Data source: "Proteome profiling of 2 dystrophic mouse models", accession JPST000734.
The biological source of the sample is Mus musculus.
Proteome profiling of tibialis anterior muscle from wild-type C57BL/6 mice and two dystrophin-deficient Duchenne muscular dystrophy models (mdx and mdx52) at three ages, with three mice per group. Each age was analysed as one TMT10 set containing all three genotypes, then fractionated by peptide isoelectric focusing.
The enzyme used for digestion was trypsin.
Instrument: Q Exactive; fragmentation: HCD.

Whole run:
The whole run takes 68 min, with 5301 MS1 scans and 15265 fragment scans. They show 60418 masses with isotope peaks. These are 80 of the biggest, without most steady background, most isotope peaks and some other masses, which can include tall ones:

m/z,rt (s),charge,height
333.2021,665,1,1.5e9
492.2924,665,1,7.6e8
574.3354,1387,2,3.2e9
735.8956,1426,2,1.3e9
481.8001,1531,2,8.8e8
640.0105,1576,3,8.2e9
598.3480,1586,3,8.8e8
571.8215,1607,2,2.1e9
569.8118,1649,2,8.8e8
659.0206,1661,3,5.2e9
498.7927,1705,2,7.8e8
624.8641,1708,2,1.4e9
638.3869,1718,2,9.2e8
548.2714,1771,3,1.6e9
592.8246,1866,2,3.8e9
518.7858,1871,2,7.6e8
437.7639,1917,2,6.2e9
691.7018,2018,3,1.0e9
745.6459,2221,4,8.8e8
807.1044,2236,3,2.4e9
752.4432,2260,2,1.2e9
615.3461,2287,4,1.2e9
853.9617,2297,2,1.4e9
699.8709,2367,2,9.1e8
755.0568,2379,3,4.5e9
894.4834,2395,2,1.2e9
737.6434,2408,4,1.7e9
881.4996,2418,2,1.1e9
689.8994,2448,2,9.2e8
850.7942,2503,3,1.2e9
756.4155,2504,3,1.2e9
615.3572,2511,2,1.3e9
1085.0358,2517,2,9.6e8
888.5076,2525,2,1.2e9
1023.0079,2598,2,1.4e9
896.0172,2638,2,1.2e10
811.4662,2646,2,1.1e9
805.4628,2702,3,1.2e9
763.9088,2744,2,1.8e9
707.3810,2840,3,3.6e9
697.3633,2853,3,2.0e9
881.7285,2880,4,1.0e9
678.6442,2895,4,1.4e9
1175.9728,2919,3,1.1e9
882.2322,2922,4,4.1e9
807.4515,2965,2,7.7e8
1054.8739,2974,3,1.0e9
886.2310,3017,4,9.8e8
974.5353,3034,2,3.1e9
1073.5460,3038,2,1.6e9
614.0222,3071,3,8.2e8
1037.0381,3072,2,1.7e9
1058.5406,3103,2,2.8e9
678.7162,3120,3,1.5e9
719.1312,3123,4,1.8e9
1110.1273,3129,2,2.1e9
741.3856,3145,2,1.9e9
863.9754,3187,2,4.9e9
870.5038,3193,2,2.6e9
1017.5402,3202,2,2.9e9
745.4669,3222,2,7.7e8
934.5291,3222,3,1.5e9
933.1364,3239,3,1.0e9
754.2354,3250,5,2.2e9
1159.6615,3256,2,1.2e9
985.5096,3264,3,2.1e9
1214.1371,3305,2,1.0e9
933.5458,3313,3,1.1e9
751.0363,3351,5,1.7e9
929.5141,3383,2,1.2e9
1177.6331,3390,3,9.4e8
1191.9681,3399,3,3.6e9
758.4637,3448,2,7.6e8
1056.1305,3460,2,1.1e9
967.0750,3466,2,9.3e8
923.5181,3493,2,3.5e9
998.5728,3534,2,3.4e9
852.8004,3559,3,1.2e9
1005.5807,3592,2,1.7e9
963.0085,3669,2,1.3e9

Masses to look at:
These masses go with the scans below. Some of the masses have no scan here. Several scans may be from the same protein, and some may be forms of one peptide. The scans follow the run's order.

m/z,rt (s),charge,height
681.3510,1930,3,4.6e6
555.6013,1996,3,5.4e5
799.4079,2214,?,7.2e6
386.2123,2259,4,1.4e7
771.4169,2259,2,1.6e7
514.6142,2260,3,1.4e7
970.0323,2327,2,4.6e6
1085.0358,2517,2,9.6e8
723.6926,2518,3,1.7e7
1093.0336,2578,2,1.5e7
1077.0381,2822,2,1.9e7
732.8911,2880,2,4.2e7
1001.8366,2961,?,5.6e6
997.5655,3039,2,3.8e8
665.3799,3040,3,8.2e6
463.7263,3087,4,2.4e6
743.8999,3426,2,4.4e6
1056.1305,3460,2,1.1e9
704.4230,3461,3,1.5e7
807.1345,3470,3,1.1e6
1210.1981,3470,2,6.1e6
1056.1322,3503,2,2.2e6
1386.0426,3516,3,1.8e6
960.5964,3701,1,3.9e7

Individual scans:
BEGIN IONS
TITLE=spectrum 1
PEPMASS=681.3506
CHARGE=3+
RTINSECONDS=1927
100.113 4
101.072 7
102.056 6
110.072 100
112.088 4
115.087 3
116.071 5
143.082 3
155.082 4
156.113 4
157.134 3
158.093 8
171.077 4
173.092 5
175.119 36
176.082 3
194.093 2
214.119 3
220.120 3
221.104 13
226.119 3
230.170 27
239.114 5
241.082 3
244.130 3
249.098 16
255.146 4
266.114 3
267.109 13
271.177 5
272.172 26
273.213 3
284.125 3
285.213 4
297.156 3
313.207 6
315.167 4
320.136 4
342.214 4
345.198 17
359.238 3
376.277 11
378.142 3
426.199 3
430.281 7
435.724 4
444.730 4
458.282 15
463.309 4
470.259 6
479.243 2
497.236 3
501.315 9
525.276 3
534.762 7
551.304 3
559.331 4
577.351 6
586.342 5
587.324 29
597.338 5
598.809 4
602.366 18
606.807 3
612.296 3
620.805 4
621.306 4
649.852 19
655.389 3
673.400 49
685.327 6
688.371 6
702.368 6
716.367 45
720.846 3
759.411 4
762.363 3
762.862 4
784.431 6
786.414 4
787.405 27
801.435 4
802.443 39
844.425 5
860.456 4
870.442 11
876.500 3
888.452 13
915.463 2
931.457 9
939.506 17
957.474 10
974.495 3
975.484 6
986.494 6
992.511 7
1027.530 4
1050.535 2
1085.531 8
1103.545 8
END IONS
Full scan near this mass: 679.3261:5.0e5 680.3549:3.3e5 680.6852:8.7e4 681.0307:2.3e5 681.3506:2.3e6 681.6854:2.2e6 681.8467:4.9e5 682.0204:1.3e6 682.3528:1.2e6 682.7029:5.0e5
Interpreted peaks: imm(Q) at 101.07, imm(E) at 102.06, imm(H) at 110.07, imm(R-NH3) at 112.09, internal AA-CO at 115.09, internal AA at 143.08, internal AT-H2O at 155.08, y1-NH3 at 158.09, internal AT at 173.09, y1 at 175.12, internal AAA at 214.12, internal ATA-H2O at 226.12, tag ion at 230.17, internal HE-CO at 239.11, internal ATA at 244.13, internal HE-H2O at 249.10, internal HE at 267.11, y2-NH3 at 271.18, internal ATAA at 315.17, y3-NH3 at 342.21, b1 at 345.20, y3 at 359.24, y4 at 430.28, b2 at 458.28, y9 2+ at 470.26, y5 at 501.32, y10-H2O 2+ at 525.28, a3 at 559.33, b3 at 587.32, y6 at 602.37, b9-NH3 2+ at 612.30, b9 2+ at 620.81, b9 2+ 13C at 621.31, y7-H2O at 655.39, y7 at 673.40, b10 2+ at 685.33, a4 at 688.37, b4 at 716.37, b11 2+ at 720.85, a5 at 759.41, b12-H2O 2+ at 762.36, b12-NH3 2+ at 762.86, y8-H2O at 784.43, b5 at 787.41, y8 at 802.44, a6 at 860.46, b6-H2O at 870.44, b6 at 888.45, y9 at 939.51, b7-H2O at 957.47, b7 at 975.48, y10-NH3 at 1050.54, b8-H2O at 1085.53, b8 at 1103.55
Potential peptides: {"[TMT6plex]-DLEEATSQHEATAAALR": "more likely than not, 75%"}

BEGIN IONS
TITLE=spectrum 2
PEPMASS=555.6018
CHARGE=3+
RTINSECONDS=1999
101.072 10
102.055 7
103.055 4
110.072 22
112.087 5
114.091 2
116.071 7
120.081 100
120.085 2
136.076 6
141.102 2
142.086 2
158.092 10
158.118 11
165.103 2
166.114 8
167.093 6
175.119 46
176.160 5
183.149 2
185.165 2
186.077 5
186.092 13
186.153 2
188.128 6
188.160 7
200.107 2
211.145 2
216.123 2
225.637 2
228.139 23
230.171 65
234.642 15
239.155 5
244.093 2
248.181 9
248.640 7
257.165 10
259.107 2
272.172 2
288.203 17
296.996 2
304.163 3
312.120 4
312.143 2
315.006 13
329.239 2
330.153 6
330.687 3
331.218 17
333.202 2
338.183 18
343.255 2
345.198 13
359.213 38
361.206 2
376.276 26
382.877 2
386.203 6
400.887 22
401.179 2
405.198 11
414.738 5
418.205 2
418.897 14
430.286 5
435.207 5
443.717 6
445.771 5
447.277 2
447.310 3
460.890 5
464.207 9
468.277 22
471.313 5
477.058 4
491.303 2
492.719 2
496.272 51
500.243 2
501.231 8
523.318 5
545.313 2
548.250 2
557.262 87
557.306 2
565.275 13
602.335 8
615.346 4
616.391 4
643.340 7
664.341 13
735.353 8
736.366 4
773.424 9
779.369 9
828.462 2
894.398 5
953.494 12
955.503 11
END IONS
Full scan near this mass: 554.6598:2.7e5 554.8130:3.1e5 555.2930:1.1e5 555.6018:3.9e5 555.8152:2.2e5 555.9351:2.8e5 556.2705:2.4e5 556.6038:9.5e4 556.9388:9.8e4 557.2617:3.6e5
Interpreted peaks: imm(Q) at 101.07, imm(E) at 102.06, imm(H) at 110.07, imm(R-NH3) at 112.09, imm(F) at 120.08, y1-NH3 at 158.09, y1 at 175.12, tag ion at 230.17, b2 2+ at 248.64, y2 at 304.16, a1 at 331.22, b1 at 359.21, b4 2+ at 386.20, y3-NH3 at 401.18, y3 at 418.21, b5-NH3 2+ at 435.21, b5 2+ at 443.72, a2 at 468.28, b6-NH3 2+ at 492.72, b2 at 496.27, b6 2+ at 501.23, y4-NH3 at 548.25, y4 at 565.28, a3 at 615.35, b3 at 643.34, y5 at 664.34, y6 at 779.37, y7 at 894.40
Potential peptides: {"[TMT6plex]-EHFQDDVFNER": "almost certain, 99%"}

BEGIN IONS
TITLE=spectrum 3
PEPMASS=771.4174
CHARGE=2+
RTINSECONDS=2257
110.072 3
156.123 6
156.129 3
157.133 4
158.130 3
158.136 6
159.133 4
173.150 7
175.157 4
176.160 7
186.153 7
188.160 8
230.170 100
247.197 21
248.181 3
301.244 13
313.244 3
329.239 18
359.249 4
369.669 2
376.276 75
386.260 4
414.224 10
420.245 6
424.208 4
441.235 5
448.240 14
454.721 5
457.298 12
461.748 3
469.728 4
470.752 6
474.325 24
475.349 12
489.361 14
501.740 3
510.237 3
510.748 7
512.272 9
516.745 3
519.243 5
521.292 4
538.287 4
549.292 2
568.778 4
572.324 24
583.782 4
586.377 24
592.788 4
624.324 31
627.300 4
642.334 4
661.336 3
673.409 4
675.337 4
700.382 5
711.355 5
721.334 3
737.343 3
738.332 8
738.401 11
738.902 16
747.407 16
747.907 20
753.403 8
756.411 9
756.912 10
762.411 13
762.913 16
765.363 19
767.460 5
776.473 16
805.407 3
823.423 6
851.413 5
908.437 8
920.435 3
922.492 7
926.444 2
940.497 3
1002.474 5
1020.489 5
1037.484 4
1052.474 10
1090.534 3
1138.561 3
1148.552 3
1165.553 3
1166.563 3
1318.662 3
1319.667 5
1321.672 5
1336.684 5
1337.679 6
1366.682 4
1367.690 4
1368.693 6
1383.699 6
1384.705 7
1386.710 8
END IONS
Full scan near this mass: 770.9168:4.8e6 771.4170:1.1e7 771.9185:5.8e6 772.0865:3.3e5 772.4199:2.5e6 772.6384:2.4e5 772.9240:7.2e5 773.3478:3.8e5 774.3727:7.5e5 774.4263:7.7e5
Interpreted peaks: tag ion at 230.17, a1 at 301.24, b1 at 329.24, y1-NH3 at 359.25, y1 at 376.28, b2 at 457.30, y2 at 475.35, y3-H2O at 586.38, y4-H2O at 673.41, b4 at 738.33, parent-H2O 2+ at 762.41, parent-H2O 2+ 13C at 762.91, a5 at 823.42, b5 at 851.41, b6-H2O at 920.44, a8 at 1138.56, b8-H2O at 1148.55, b8 at 1166.56
Potential peptides: {"[TMT6plex]-VQDQLSEVK[TMT6plex] plus a calcium ion in place of two protons (+37.947 Da), site not determined": "highly likely, 90%"}

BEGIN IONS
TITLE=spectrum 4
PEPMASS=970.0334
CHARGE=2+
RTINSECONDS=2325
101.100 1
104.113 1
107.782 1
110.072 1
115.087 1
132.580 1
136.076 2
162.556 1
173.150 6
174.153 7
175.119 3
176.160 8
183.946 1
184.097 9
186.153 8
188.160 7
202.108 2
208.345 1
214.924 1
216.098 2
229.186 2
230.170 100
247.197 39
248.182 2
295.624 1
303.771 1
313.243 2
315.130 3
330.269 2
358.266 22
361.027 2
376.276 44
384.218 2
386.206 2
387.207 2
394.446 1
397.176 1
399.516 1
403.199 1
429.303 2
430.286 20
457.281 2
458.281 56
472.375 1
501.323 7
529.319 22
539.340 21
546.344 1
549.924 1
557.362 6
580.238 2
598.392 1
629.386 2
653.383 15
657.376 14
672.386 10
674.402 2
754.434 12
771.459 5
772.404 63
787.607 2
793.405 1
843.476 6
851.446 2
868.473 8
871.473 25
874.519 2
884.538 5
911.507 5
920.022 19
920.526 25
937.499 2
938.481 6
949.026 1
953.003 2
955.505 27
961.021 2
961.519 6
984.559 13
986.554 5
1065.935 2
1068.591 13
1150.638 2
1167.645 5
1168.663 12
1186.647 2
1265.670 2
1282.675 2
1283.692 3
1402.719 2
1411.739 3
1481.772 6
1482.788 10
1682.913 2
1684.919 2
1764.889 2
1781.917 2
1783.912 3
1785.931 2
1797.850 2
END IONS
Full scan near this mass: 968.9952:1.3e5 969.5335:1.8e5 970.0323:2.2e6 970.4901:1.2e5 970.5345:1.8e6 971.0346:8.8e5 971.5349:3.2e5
Interpreted peaks: imm(Y) at 136.08, internal NT at 216.10, tag ion at 230.17, internal AQD at 315.13, y1-H2O at 358.27, y1 at 376.28, a1 at 430.29, b1 at 458.28, a2 at 501.32, b2 at 529.32, y2 at 539.34, a3 at 629.39, y3 at 653.38, b3 at 657.38, y4 at 754.43, b4 at 772.40, a5 at 843.48, y5-NH3 at 851.45, y5 at 868.47, b5 at 871.47, y6-H2O at 937.50, y6-NH3 at 938.48, y6 at 955.51, parent-H2O 2+ at 961.02, parent-NH3 2+ at 961.52, b6 at 984.56, y7 at 1068.59, y8-NH3 at 1150.64, y9 at 1282.68, y11 at 1481.77, y11 13C at 1482.79
Potential peptides: {"[TMT6plex]-K[Succinyl]AQDVISNTNYK[TMT6plex]": "highly likely, 90%"}

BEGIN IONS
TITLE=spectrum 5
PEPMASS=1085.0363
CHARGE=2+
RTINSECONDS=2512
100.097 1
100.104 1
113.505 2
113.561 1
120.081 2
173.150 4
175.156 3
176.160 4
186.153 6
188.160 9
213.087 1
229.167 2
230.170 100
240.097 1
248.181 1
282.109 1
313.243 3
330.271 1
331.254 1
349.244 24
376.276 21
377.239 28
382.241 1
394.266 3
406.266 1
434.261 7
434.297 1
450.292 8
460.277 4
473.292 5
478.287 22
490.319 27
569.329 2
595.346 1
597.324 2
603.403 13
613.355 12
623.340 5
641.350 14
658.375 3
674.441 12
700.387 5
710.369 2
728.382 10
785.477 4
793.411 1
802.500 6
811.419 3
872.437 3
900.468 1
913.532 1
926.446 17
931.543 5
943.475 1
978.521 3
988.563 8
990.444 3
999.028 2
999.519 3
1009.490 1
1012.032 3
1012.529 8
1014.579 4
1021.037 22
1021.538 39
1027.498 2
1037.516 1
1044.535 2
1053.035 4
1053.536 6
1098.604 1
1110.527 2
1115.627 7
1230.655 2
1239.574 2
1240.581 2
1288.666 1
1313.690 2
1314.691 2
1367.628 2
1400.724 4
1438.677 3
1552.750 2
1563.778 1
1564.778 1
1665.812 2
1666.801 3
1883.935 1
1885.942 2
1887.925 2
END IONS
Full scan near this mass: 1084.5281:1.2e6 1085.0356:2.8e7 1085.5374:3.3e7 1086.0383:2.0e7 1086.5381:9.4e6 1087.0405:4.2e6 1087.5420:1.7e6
Interpreted peaks: imm(F) at 120.08, tag ion at 230.17, a1 at 349.24, y1 at 376.28, b1 at 377.24, a2 at 450.29, b2-H2O at 460.28, y2-NH3 at 473.29, b2 at 478.29, y2 at 490.32, y3 at 603.40, a3 at 613.36, b3-H2O at 623.34, b3 at 641.35, y4 at 674.44, a4 at 700.39, b4-H2O at 710.37, b4 at 728.38, y5-NH3 at 785.48, y5 at 802.50, b5-CH4SO at 811.42, y6-H2O at 913.53, b6-CH4SO at 926.45, y6 at 931.54, b6 at 990.44, y7-CH4SO at 1014.58, b7-CH4SO at 1027.50, parent-CH4SO 2+ at 1053.04, parent-CH4SO 2+ 13C at 1053.54, y8-CH4SO at 1115.63, y9-CH4SO at 1230.66
Potential peptides: {"[TMT6plex]-FTYSM[Oxidation]DTM[Oxidation]EQALNK[TMT6plex]": "almost certain, 99%"}

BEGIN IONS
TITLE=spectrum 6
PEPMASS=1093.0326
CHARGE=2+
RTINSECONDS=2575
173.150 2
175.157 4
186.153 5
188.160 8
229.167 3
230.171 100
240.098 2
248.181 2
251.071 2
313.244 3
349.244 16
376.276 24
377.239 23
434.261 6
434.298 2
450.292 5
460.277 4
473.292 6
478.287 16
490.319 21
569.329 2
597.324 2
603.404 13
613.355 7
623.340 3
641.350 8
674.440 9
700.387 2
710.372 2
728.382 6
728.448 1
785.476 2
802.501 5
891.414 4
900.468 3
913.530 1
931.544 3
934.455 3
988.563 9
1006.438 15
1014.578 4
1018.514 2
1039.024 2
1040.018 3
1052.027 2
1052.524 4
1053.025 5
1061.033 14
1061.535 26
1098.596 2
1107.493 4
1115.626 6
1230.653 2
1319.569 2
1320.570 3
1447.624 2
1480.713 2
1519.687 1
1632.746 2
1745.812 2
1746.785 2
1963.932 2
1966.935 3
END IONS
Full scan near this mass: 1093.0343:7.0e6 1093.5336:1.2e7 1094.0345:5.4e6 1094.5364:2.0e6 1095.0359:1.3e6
Relative to scan 5, the neutral mass is about 15.99 Da heavier. Recurring here: that scan's b3, b4, y1, y2, y3, y4, y5 and y6. Shifted by that mass: that scan's b6 to 1006.44.
Interpreted peaks: tag ion at 230.17, internal SM[Dioxidation] at 251.07, a1 at 349.24, y1 at 376.28, b1 at 377.24, a2 at 450.29, b2-H2O at 460.28, y2-NH3 at 473.29, b2 at 478.29, y2 at 490.32, y3 at 603.40, a3 at 613.36, b3-H2O at 623.34, b3 at 641.35, y4 at 674.44, a4 at 700.39, b4-H2O at 710.37, b4 at 728.38, y5-NH3 at 785.48, y5 at 802.50, b5 at 891.41, y6-H2O at 913.53, y6 at 931.54, b6 at 1006.44, y7-CH4SO at 1014.58, parent-CH4SO 2+ at 1061.03, parent-CH4SO 2+ 13C at 1061.54, b7 at 1107.49, y8-CH4SO at 1115.63, y9-CH4SO at 1230.65, b9-CH4SO at 1319.57, b9-CH4SO 13C at 1320.57, b10-CH4SO at 1447.62, y11-CH4SO at 1480.71
Potential peptides: {"[TMT6plex]-FTYSM[Dioxidation]DTM[Oxidation]EQALNK[TMT6plex]": "highly likely, 90%"}

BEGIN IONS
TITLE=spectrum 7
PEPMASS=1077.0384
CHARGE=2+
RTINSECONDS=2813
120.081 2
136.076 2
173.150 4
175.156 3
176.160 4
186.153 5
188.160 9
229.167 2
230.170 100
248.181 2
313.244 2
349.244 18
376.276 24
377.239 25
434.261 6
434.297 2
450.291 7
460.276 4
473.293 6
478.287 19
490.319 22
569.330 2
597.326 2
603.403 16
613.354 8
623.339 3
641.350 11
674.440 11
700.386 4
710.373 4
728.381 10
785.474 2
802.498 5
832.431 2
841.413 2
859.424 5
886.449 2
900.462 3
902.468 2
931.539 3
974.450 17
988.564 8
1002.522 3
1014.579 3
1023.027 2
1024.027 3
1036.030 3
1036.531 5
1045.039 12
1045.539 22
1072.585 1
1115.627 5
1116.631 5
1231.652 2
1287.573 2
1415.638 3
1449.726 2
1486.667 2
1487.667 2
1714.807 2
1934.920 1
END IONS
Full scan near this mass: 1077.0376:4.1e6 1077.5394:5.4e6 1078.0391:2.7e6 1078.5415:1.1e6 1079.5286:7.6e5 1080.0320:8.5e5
Compared with scan 5, the neutral mass is about 16.00 Da lighter. Shared peaks include that scan's b3, b4, y1, y2, y3, y4, y5 and y6. Shifted by that mass: that scan's b6 to 974.45.
Interpreted peaks: imm(F) at 120.08, imm(Y) at 136.08, tag ion at 230.17, a1 at 349.24, y1 at 376.28, b1 at 377.24, a2 at 450.29, b2-H2O at 460.28, y2-NH3 at 473.29, b2 at 478.29, y2 at 490.32, y3 at 603.40, a3 at 613.35, b3-H2O at 623.34, b3 at 641.35, y4 at 674.44, a4 at 700.39, b4-H2O at 710.37, b4 at 728.38, y5-NH3 at 785.47, y5 at 802.50, b5-H2O at 841.41, b5 at 859.42, y6 at 931.54, b6 at 974.45, y7-CH4SO at 1014.58, parent-CH4SO 2+ at 1045.04, parent-CH4SO 2+ 13C at 1045.54, y8-CH4SO at 1115.63, y8-CH4SO 13C at 1116.63, b9-CH4SO at 1287.57, b10-CH4SO at 1415.64, b11-CH4SO at 1486.67, b11-CH4SO 13C at 1487.67
Potential peptides: {"[TMT6plex]-FTYSMDTM[Oxidation]EQALNK[TMT6plex]": "almost certain, 99%"}

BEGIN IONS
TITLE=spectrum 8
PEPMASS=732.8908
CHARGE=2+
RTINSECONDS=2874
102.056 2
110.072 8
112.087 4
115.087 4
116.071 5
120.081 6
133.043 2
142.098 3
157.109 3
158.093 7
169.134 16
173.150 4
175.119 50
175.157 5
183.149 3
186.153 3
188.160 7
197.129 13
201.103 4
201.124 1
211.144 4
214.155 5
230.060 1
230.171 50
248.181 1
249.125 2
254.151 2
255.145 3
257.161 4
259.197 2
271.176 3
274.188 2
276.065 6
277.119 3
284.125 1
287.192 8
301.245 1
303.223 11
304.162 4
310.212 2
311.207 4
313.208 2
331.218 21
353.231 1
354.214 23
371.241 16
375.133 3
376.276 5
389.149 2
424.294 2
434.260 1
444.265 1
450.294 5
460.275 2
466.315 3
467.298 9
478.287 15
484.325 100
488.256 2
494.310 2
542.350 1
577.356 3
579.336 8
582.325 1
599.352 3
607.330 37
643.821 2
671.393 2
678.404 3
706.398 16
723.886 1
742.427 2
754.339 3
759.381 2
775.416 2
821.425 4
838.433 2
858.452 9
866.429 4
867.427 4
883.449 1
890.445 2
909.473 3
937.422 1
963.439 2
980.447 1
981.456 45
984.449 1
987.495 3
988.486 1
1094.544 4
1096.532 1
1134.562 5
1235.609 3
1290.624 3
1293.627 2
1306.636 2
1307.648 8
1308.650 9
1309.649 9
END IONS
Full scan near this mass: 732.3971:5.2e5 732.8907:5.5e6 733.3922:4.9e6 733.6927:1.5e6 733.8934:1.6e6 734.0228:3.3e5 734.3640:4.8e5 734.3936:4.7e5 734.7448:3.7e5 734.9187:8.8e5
Interpreted peaks: imm(E) at 102.06, imm(R-NH3) at 112.09, imm(F) at 120.08, imm(C(cam)) at 133.04, y1-H2O at 157.11, y1-NH3 at 158.09, internal PV-CO at 169.13, y1 at 175.12, internal LP-CO at 183.15, internal PV at 197.13, internal LP at 211.14, tag ion at 230.17, internal FE-CO at 249.13, y2-NH3 at 257.16, y2 at 274.19, internal C[Carbamidomethyl]D at 276.07, internal FE at 277.12, a1 at 303.22, internal LPV at 310.21, b1 at 331.22, y3-H2O at 353.23, y3-NH3 at 354.21, y3 at 371.24, internal VC[Carbamidomethyl]D at 375.13, internal EVC[Carbamidomethyl] at 389.15, a2 at 450.29, b2-H2O at 460.28, y4-H2O at 466.32, y4-NH3 at 467.30, b2 at 478.29, y4 at 484.33, a3 at 579.34, y5-NH3 at 582.33, y5 at 599.35, b3 at 607.33, a4 at 678.40, b4 at 706.40, parent-H2O 2+ at 723.89, y6 at 759.38, a5 at 838.43, y7 at 858.45, b5 at 866.43, b5 13C at 867.43, b6-H2O at 963.44, b6 at 981.46, y8 at 987.50, b7 at 1094.54, y9 at 1134.56
Potential peptides: {"[TMT6plex]-TFEVC[Carbamidomethyl]DLPVR": "almost certain, 99%"}

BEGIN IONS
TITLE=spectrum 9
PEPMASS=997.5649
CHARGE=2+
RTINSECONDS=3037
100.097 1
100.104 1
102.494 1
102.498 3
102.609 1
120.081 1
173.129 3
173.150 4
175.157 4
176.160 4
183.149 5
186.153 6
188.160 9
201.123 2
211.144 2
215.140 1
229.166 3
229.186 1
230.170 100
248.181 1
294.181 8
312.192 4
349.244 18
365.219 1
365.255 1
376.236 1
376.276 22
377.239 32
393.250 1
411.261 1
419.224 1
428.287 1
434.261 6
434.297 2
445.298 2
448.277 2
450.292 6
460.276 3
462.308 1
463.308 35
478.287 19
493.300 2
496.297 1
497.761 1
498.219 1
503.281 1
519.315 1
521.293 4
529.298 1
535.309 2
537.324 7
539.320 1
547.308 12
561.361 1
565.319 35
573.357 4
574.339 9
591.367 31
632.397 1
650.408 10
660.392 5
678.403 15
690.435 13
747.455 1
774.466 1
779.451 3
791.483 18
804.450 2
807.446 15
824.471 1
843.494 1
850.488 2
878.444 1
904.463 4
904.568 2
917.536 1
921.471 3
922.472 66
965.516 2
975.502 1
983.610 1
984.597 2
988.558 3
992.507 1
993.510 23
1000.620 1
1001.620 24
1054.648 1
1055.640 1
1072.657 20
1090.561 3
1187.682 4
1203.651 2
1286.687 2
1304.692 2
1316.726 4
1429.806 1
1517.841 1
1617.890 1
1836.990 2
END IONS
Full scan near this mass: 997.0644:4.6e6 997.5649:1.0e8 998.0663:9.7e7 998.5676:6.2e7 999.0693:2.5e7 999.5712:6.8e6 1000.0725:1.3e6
Interpreted peaks: imm(F) at 120.08, internal SI-CO at 173.13, internal PI-CO at 183.15, internal SI at 201.12, internal PI at 211.14, internal IT at 215.14, tag ion at 230.17, internal PIT-H2O at 294.18, internal PIT at 312.19, a1 at 349.24, y1 at 376.28, b1 at 377.24, internal PITV at 411.26, y2-H2O at 445.30, a2 at 450.29, b2-H2O at 460.28, y2 at 463.31, b2 at 478.29, a3 at 537.32, internal PITVQ at 539.32, b3-H2O at 547.31, b3 at 565.32, y3-H2O at 573.36, y3-NH3 at 574.34, y3 at 591.37, a4 at 650.41, b4-H2O at 660.39, b4 at 678.40, y4 at 690.44, a5 at 779.45, y5 at 791.48, b5 at 807.45, b6-H2O at 904.46, y6 at 904.57, b6 at 922.47, a7 at 965.52, b7-H2O at 975.50, y7-H2O at 983.61, y7-NH3 at 984.60, parent-H2O 2+ at 988.56, b7 at 993.51, y7 at 1001.62, y8-H2O at 1054.65, y8-NH3 at 1055.64, y8 at 1072.66, b8 at 1090.56, y9 at 1187.68, b9 at 1203.65, b10-H2O at 1286.69, b10 at 1304.69, y10 at 1316.73, y11 at 1429.81, y13 at 1617.89
Potential peptides: {"[TMT6plex]-FTSIEDAPITVQSK[TMT6plex]": "almost certain, 99%"}

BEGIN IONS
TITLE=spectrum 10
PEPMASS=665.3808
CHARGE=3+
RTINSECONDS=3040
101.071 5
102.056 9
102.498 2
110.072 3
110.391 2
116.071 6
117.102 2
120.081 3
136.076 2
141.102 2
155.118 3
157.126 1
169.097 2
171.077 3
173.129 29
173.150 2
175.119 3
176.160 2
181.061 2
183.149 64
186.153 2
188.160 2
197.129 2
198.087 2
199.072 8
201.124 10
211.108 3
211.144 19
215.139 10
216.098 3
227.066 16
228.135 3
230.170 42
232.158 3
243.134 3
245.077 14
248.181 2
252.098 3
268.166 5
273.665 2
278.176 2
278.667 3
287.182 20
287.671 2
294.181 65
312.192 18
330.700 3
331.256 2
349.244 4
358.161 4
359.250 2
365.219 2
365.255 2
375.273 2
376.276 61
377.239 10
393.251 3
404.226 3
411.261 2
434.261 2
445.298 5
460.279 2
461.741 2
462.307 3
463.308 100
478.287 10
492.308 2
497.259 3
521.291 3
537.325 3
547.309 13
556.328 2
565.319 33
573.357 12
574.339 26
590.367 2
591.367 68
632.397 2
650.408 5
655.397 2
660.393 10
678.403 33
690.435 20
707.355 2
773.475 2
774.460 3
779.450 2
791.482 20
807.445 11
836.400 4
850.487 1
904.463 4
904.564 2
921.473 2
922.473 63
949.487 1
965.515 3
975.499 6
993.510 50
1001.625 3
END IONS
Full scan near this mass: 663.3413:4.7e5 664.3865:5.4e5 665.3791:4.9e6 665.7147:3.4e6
The same neutral mass as scan 9, at another charge and at about the same time. The peaks in common include that scan's b7, y1, y2, y3, y4, y5, y6 and y7.
Interpreted peaks: imm(Q) at 101.07, imm(E) at 102.06, imm(F) at 120.08, internal AP-CO at 141.10, internal AP at 169.10, internal SI-CO at 173.13, internal PI-CO at 183.15, internal IT-H2O at 197.13, internal QS-H2O at 198.09, internal SI at 201.12, internal PI at 211.14, internal IT at 215.14, internal QS at 216.10, internal ED-H2O at 227.07, internal VQ at 228.14, tag ion at 230.17, y2 2+ at 232.16, internal IE at 243.13, internal ED at 245.08, y3-H2O 2+ at 287.18, y3-NH3 2+ at 287.67, internal PIT-H2O at 294.18, internal PIT at 312.19, a1 at 349.24, internal IED at 358.16, y1-NH3 at 359.25, y1 at 376.28, b1 at 377.24, internal PITV at 411.26, y2-H2O at 445.30, b2-H2O at 460.28, y2 at 463.31, b2 at 478.29, y7-H2O 2+ at 492.31, a3 at 537.33, b3-H2O at 547.31, b3 at 565.32, y3-H2O at 573.36, y3-NH3 at 574.34, y3 at 591.37, a4 at 650.41, b4-H2O at 660.39, b4 at 678.40, y4 at 690.44, y5-H2O at 773.48, y5-NH3 at 774.46, a5 at 779.45, y5 at 791.48, b5 at 807.45, b6-H2O at 904.46, y6 at 904.56, b6 at 922.47, a7 at 965.52, b7-H2O at 975.50, b7 at 993.51, y7 at 1001.63
Potential peptides: {"[TMT6plex]-FTSIEDAPITVQSK[TMT6plex]": "almost certain, 99%"}

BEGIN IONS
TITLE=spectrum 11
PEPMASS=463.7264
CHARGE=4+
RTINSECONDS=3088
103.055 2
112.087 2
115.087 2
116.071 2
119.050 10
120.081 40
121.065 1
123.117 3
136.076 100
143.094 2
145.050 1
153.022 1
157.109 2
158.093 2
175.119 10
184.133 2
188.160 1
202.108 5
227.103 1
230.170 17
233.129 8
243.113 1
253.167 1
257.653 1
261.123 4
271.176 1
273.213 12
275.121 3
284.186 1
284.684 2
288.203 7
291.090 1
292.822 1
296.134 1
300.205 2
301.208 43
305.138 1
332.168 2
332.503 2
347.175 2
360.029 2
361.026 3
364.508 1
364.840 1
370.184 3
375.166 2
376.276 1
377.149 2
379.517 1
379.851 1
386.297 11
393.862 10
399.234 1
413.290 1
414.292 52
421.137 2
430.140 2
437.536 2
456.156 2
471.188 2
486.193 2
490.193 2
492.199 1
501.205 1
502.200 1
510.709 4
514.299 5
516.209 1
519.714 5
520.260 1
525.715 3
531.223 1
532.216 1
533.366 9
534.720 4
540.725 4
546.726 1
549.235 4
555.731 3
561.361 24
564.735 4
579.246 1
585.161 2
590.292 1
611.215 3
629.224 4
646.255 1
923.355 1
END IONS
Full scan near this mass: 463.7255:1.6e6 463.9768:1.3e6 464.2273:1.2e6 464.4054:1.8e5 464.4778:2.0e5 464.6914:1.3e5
Interpreted peaks: imm(R-NH3) at 112.09, imm(F) at 120.08, imm(Y) at 136.08, y1-H2O at 157.11, y1-NH3 at 158.09, y1 at 175.12, internal PE at 227.10, tag ion at 230.17, internal YP-CO at 233.13, y4 2+ at 257.65, internal YP at 261.12, y2-NH3 at 271.18, a1 at 273.21, y2 at 288.20, b1 at 301.21, internal PYN at 375.17, a2 at 386.30, y3-H2O at 399.23, b2 at 414.29, y4 at 514.30, y8 2+ at 516.21, a3 at 533.37, y9-H2O 2+ at 555.73, b3 at 561.36, y9 2+ at 564.74
Potential peptides: {"[TMT6plex]-ALFYPYNDSPELR, carrying a calcium ion in place of two protons (+37.947 Da) at an undetermined site": "highly likely, 90%"}

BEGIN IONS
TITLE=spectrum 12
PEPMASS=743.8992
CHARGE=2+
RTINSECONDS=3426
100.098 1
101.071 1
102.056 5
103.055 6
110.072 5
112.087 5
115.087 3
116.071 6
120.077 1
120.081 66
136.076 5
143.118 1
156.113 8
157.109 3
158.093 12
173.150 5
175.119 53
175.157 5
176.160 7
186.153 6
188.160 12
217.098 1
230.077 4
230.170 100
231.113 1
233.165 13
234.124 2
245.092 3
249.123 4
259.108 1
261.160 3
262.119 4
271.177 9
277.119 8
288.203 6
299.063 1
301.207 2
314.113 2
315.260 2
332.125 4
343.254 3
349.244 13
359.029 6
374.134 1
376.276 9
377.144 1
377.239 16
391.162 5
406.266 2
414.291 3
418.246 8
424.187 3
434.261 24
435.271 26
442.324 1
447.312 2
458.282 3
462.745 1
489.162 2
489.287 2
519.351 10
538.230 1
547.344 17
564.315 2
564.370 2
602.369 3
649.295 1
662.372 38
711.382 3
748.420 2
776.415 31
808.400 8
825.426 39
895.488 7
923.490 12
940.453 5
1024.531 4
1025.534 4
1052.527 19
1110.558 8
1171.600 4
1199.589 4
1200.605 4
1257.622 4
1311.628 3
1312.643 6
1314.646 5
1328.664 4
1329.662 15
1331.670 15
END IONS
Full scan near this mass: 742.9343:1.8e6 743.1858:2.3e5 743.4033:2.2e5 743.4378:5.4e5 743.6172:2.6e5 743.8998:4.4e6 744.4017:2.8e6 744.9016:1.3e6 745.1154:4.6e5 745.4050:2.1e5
Interpreted peaks: imm(E) at 102.06, imm(R-NH3) at 112.09, imm(F) at 120.08, y1-H2O at 157.11, y1-NH3 at 158.09, y1 at 175.12, internal DN at 230.08, tag ion at 230.17, internal FI-CO at 233.17, internal NF-CO at 234.12, internal FE-CO at 249.12, internal FE-H2O at 259.11, internal FI at 261.16, internal NF at 262.12, y2-NH3 at 271.18, internal FE at 277.12, y2 at 288.20, a1 at 349.24, internal DNF at 377.14, b1 at 377.24, internal NFE at 391.16, a2 at 406.27, y3-NH3 at 418.25, internal FEF at 424.19, b2 at 434.26, y3 at 435.27, a3 at 519.35, internal NFEF at 538.23, b3 at 547.34, y4 at 564.32, b4 at 662.37, y5 at 711.38, a5 at 748.42, b5 at 776.42, y6-NH3 at 808.40, y6 at 825.43, a6 at 895.49, b6 at 923.49, y7 at 940.45, a7 at 1024.53, a7 13C at 1025.53, b7 at 1052.53, y9 at 1110.56, a8 at 1171.60, b8 at 1199.59
Potential peptides: {"[TMT6plex]-FGIDNFEFIR": "almost certain, 99%"}

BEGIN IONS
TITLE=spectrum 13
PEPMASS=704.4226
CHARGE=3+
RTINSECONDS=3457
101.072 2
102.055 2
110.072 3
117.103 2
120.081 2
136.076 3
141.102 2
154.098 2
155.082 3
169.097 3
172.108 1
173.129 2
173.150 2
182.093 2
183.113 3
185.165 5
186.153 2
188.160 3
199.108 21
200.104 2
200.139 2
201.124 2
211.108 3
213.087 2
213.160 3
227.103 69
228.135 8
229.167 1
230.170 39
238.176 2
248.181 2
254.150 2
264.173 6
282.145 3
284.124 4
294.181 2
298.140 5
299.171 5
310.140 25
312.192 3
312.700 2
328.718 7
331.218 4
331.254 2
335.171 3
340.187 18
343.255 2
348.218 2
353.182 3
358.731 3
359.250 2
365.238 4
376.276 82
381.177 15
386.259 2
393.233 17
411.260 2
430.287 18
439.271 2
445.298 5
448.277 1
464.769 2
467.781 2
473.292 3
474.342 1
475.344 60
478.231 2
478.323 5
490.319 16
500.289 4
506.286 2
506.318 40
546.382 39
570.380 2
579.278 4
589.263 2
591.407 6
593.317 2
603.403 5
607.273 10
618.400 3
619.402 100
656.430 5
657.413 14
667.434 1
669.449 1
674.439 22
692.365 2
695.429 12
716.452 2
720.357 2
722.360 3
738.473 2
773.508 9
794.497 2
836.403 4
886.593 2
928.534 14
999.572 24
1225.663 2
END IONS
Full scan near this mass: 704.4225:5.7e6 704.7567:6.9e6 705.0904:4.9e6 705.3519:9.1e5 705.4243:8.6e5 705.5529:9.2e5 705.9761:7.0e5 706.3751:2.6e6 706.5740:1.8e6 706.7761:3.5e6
Interpreted peaks: imm(Q) at 101.07, imm(E) at 102.06, imm(Y) at 136.08, internal AP-CO at 141.10, internal AP at 169.10, internal QA-CO at 172.11, internal LV-CO at 185.17, internal PE-CO at 199.11, internal QA at 200.10, internal VQ-CO at 200.14, internal PD at 213.09, internal LV at 213.16, internal PE at 227.10, internal VQ at 228.14, tag ion at 230.17, y2 2+ at 238.18, internal PDA at 284.12, internal APE at 298.14, internal VQA at 299.17, internal PPD at 310.14, internal PEL at 340.19, y1-NH3 at 359.25, a1 at 365.24, y1 at 376.28, internal PPDA at 381.18, b1 at 393.23, y2 at 475.34, internal PPDAP at 478.23, a2 at 478.32, b2 at 506.32, y3 at 546.38, a3 at 591.41, internal PPDAPE at 607.27, b3 at 619.40, y4-H2O at 656.43, y4-NH3 at 657.41, y4 at 674.44, b4 at 716.45, y5 at 773.51, y6 at 886.59, b6 at 928.53, b7 at 999.57, b9 at 1225.66
Potential peptides: {"[TMT6plex]-YLLPPDAPELVQAVK[TMT6plex]": "almost certain, 99%"}

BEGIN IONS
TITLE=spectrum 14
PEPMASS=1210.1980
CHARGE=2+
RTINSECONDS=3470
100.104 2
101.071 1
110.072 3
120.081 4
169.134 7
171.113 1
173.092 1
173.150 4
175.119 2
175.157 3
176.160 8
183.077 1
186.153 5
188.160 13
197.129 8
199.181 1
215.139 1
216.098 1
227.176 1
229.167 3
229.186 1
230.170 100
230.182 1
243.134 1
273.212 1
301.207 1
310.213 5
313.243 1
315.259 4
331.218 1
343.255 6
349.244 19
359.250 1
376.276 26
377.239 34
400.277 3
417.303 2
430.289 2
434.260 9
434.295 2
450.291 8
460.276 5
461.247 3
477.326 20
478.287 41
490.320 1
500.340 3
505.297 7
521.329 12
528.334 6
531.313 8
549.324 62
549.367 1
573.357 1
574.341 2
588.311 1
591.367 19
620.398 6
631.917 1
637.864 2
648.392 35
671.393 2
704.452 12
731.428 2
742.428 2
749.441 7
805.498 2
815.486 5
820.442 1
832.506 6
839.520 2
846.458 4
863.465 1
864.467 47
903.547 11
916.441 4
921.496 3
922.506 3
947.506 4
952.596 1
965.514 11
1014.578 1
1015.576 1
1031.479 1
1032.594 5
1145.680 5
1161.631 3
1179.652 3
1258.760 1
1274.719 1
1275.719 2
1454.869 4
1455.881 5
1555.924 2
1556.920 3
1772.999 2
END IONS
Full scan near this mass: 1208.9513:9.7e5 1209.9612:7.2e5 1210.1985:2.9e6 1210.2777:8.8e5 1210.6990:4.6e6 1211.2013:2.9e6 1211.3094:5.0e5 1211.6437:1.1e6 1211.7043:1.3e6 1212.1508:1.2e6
Interpreted peaks: imm(Q) at 101.07, imm(F) at 120.08, internal PV-CO at 169.13, internal AV at 171.11, internal TA at 173.09, internal PV at 197.13, internal LL-CO at 199.18, internal LQ[Deamidated]-CO at 215.14, internal NT at 216.10, internal LL at 227.18, tag ion at 230.17, internal LQ[Deamidated] at 243.13, internal PVL at 310.21, a1 at 349.24, y1-NH3 at 359.25, y1 at 376.28, b1 at 377.24, a2 at 450.29, b2-H2O at 460.28, y2 at 477.33, b2 at 478.29, a3 at 521.33, b3-H2O at 531.31, b3 at 549.32, y3-H2O at 573.36, y3-NH3 at 574.34, y3 at 591.37, a4 at 620.40, b4 at 648.39, y4 at 704.45, b5-H2O at 731.43, b5 at 749.44, y5-NH3 at 815.49, y5 at 832.51, b6-H2O at 846.46, b6 at 864.47, y6 at 903.55, b7-H2O at 947.51, b7 at 965.51, y7-H2O at 1014.58, y7-H2O 13C at 1015.58, y7 at 1032.59, y8 at 1145.68, b9 at 1161.63, y9 at 1258.76, b10 at 1274.72, y11 at 1454.87, y11 13C at 1455.88, y12 at 1555.92, y12 13C at 1556.92
Potential peptides: {"[TMT6plex]-FTAVTDTPVLLQ[Deamidated]AQLNTK[TMT6plex]": "almost certain, 99%"}

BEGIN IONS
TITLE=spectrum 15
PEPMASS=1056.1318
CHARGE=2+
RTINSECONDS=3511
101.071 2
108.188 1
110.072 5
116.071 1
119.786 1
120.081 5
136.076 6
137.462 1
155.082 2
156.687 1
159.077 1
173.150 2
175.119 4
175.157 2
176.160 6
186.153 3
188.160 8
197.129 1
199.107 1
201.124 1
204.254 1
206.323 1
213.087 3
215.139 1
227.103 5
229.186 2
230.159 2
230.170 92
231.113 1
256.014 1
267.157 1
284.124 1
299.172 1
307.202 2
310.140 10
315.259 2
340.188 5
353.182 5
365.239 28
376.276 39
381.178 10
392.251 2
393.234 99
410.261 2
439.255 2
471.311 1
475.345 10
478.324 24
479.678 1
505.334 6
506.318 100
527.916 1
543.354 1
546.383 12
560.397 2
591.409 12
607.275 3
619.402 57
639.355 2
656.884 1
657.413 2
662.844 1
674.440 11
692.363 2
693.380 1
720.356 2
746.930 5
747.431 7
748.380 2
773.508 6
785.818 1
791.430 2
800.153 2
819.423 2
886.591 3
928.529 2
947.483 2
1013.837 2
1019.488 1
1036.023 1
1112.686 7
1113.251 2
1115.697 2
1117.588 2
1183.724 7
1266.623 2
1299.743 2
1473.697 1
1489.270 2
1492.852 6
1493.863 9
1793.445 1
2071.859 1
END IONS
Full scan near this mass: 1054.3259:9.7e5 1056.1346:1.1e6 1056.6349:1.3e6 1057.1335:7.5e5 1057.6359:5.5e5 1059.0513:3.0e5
Same neutral mass as scan 13, at another charge. The peaks in common include scan 13's b3, b6, y1, y2, y3, y4, y5 and y6.
Interpreted peaks: imm(Q) at 101.07, imm(Y) at 136.08, internal PE-CO at 199.11, internal PD at 213.09, internal PE at 227.10, tag ion at 230.17, internal PDA at 284.12, internal VQA at 299.17, internal PPD at 310.14, internal PEL at 340.19, a1 at 365.24, y1 at 376.28, internal PPDA at 381.18, b1 at 393.23, internal PELV at 439.26, y2 at 475.35, a2 at 478.32, b2 at 506.32, y3 at 546.38, a3 at 591.41, internal PPDAPE at 607.28, b3 at 619.40, y4-NH3 at 657.41, y4 at 674.44, y12 2+ at 746.93, y12 2+ 13C at 747.43, y5 at 773.51, y6 at 886.59, b6 at 928.53, y8 at 1112.69, y9 at 1183.72, y12 at 1492.85, y12 13C at 1493.86
Potential peptides: {"[TMT6plex]-YLLPPDAPELVQAVK[TMT6plex]": "almost certain, 99%"}

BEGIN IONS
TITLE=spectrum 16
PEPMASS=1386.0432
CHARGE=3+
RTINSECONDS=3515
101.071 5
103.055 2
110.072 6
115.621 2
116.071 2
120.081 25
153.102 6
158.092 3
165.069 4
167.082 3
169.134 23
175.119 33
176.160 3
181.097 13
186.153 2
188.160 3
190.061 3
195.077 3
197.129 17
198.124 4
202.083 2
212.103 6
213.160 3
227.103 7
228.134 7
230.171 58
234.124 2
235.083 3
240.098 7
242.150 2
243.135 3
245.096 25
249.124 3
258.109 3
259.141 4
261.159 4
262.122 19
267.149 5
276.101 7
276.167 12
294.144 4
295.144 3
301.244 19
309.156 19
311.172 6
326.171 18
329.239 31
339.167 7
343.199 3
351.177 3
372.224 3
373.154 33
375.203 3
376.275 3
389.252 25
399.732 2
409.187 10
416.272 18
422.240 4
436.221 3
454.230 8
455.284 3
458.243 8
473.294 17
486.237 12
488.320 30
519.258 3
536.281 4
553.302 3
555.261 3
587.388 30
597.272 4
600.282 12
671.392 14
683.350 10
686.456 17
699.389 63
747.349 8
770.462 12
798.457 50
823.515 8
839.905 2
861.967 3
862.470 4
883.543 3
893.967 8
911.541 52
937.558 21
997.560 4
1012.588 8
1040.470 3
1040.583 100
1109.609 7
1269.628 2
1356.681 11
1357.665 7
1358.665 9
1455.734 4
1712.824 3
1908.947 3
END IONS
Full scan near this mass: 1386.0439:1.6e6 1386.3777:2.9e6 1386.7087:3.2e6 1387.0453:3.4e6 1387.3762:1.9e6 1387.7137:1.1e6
Interpreted peaks: imm(Q) at 101.07, imm(H) at 110.07, imm(F) at 120.08, y1-NH3 at 158.09, internal PV-CO at 169.13, y1 at 175.12, internal PV at 197.13, internal SN at 202.08, internal NP at 212.10, internal VL at 213.16, internal PE at 227.10, internal LN at 228.13, tag ion at 230.17, internal EQ-H2O at 240.10, internal QL at 242.15, internal LE at 243.14, internal PM[Oxidation] at 245.10, internal EQ at 258.11, y2-NH3 at 259.14, internal FL at 261.16, internal FF-CO at 267.15, internal M[Oxidation]Q at 276.10, y2 at 276.17, internal FF at 295.14, a1 at 301.24, internal NPV at 311.17, internal PEV at 326.17, b1 at 329.24, internal NHV at 351.18, y3-NH3 at 372.22, internal PM[Oxidation]Q at 373.15, internal LNF at 375.20, y3 at 389.25, internal NFF at 409.19, b2 at 416.27, internal PVEQ at 454.23, b3-H2O at 455.28, b3 at 473.29, internal PM[Oxidation]QL at 486.24, y4 at 488.32, internal PVEQV at 553.30, y5 at 587.39, internal PM[Oxidation]QLN at 600.28, a5 at 671.39, y6 at 686.46, b5 at 699.39, internal PM[Oxidation]QLNF at 747.35, a6 at 770.46, b6 at 798.46, y7 at 823.52, a7 at 883.54, b7 at 911.54, y8 at 937.56, a8 at 1012.59, b8 at 1040.58, y10 at 1109.61, y11 at 1269.63, y12 at 1356.68, y13 at 1455.73, y17 at 1908.95
Potential peptides: {"[TMT6plex]-VSGPEVLEPM[Oxidation]QLNFFLSNPVEQVSC[Carbamidomethyl]GDNHVVVLTR": "almost certain, 99%"}

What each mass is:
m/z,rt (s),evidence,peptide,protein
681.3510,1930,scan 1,[TMT6plex]-DLEEATSQHEATAAALR (uncertain),-
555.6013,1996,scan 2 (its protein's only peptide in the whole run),[TMT6plex]-EHFQDDVFNER,Nampt (rests on one peptide)
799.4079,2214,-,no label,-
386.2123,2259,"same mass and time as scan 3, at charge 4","[TMT6plex]-VQDQLSEVK[TMT6plex] plus a calcium ion in place of two protons (+37.947 Da), site not determined",Neb
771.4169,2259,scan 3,"[TMT6plex]-VQDQLSEVK[TMT6plex], carrying a calcium ion in place of two protons (+37.947 Da) at an undetermined site",Neb
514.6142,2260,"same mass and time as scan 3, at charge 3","[TMT6plex]-VQDQLSEVK[TMT6plex], carrying a calcium ion in place of two protons (+37.947 Da) at an undetermined site",Neb
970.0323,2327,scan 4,[TMT6plex]-K[Succinyl]AQDVISNTNYK[TMT6plex],Neb
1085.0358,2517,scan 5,[TMT6plex]-FTYSM[Oxidation]DTM[Oxidation]EQALNK[TMT6plex],Neb
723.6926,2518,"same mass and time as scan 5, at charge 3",[TMT6plex]-FTYSM[Oxidation]DTM[Oxidation]EQALNK[TMT6plex],Neb
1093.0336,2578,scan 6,[TMT6plex]-FTYSM[Dioxidation]DTM[Oxidation]EQALNK[TMT6plex],Neb
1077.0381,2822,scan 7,[TMT6plex]-FTYSMDTM[Oxidation]EQALNK[TMT6plex],Neb
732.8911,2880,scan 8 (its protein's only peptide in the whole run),[TMT6plex]-TFEVC[Carbamidomethyl]DLPVR,Copb2 (rests on one peptide)
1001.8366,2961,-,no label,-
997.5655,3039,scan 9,[TMT6plex]-FTSIEDAPITVQSK[TMT6plex],Neb
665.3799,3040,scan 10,[TMT6plex]-FTSIEDAPITVQSK[TMT6plex],Neb
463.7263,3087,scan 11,[TMT6plex]-ALFYPYNDSPELR + a calcium ion in place of two protons (+37.947 Da) (site open),Neb
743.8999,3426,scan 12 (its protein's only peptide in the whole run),[TMT6plex]-FGIDNFEFIR,Prkch (rests on one peptide)
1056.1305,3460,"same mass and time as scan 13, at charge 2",[TMT6plex]-YLLPPDAPELVQAVK[TMT6plex],Neb
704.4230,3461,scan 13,[TMT6plex]-YLLPPDAPELVQAVK[TMT6plex],Neb
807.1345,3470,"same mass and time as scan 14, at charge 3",[TMT6plex]-FTAVTDTPVLLQ[Deamidated]AQLNTK[TMT6plex],Neb
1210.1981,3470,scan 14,[TMT6plex]-FTAVTDTPVLLQ[Deamidated]AQLNTK[TMT6plex],Neb
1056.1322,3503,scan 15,[TMT6plex]-YLLPPDAPELVQAVK[TMT6plex],Neb
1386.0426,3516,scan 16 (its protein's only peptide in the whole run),[TMT6plex]-VSGPEVLEPM[Oxidation]QLNFFLSNPVEQVSC[Carbamidomethyl]GDNHVVVLTR,Nek9 (rests on one peptide)
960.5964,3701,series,"probably an ethoxylated polymer, in a series 44.026 Da apart in neutral mass",-

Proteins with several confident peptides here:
- Scans 3, 4, 5, 6, 7, 9, 10, 11, 13, 14 and 15: 7 peptides of Nebulin (Neb, A0A571BF58). These scans cover residues 123-131, 178-192, 211-223, 744-761, 988-1001, 1146-1157 and 1720-1733 of its 7523 residues.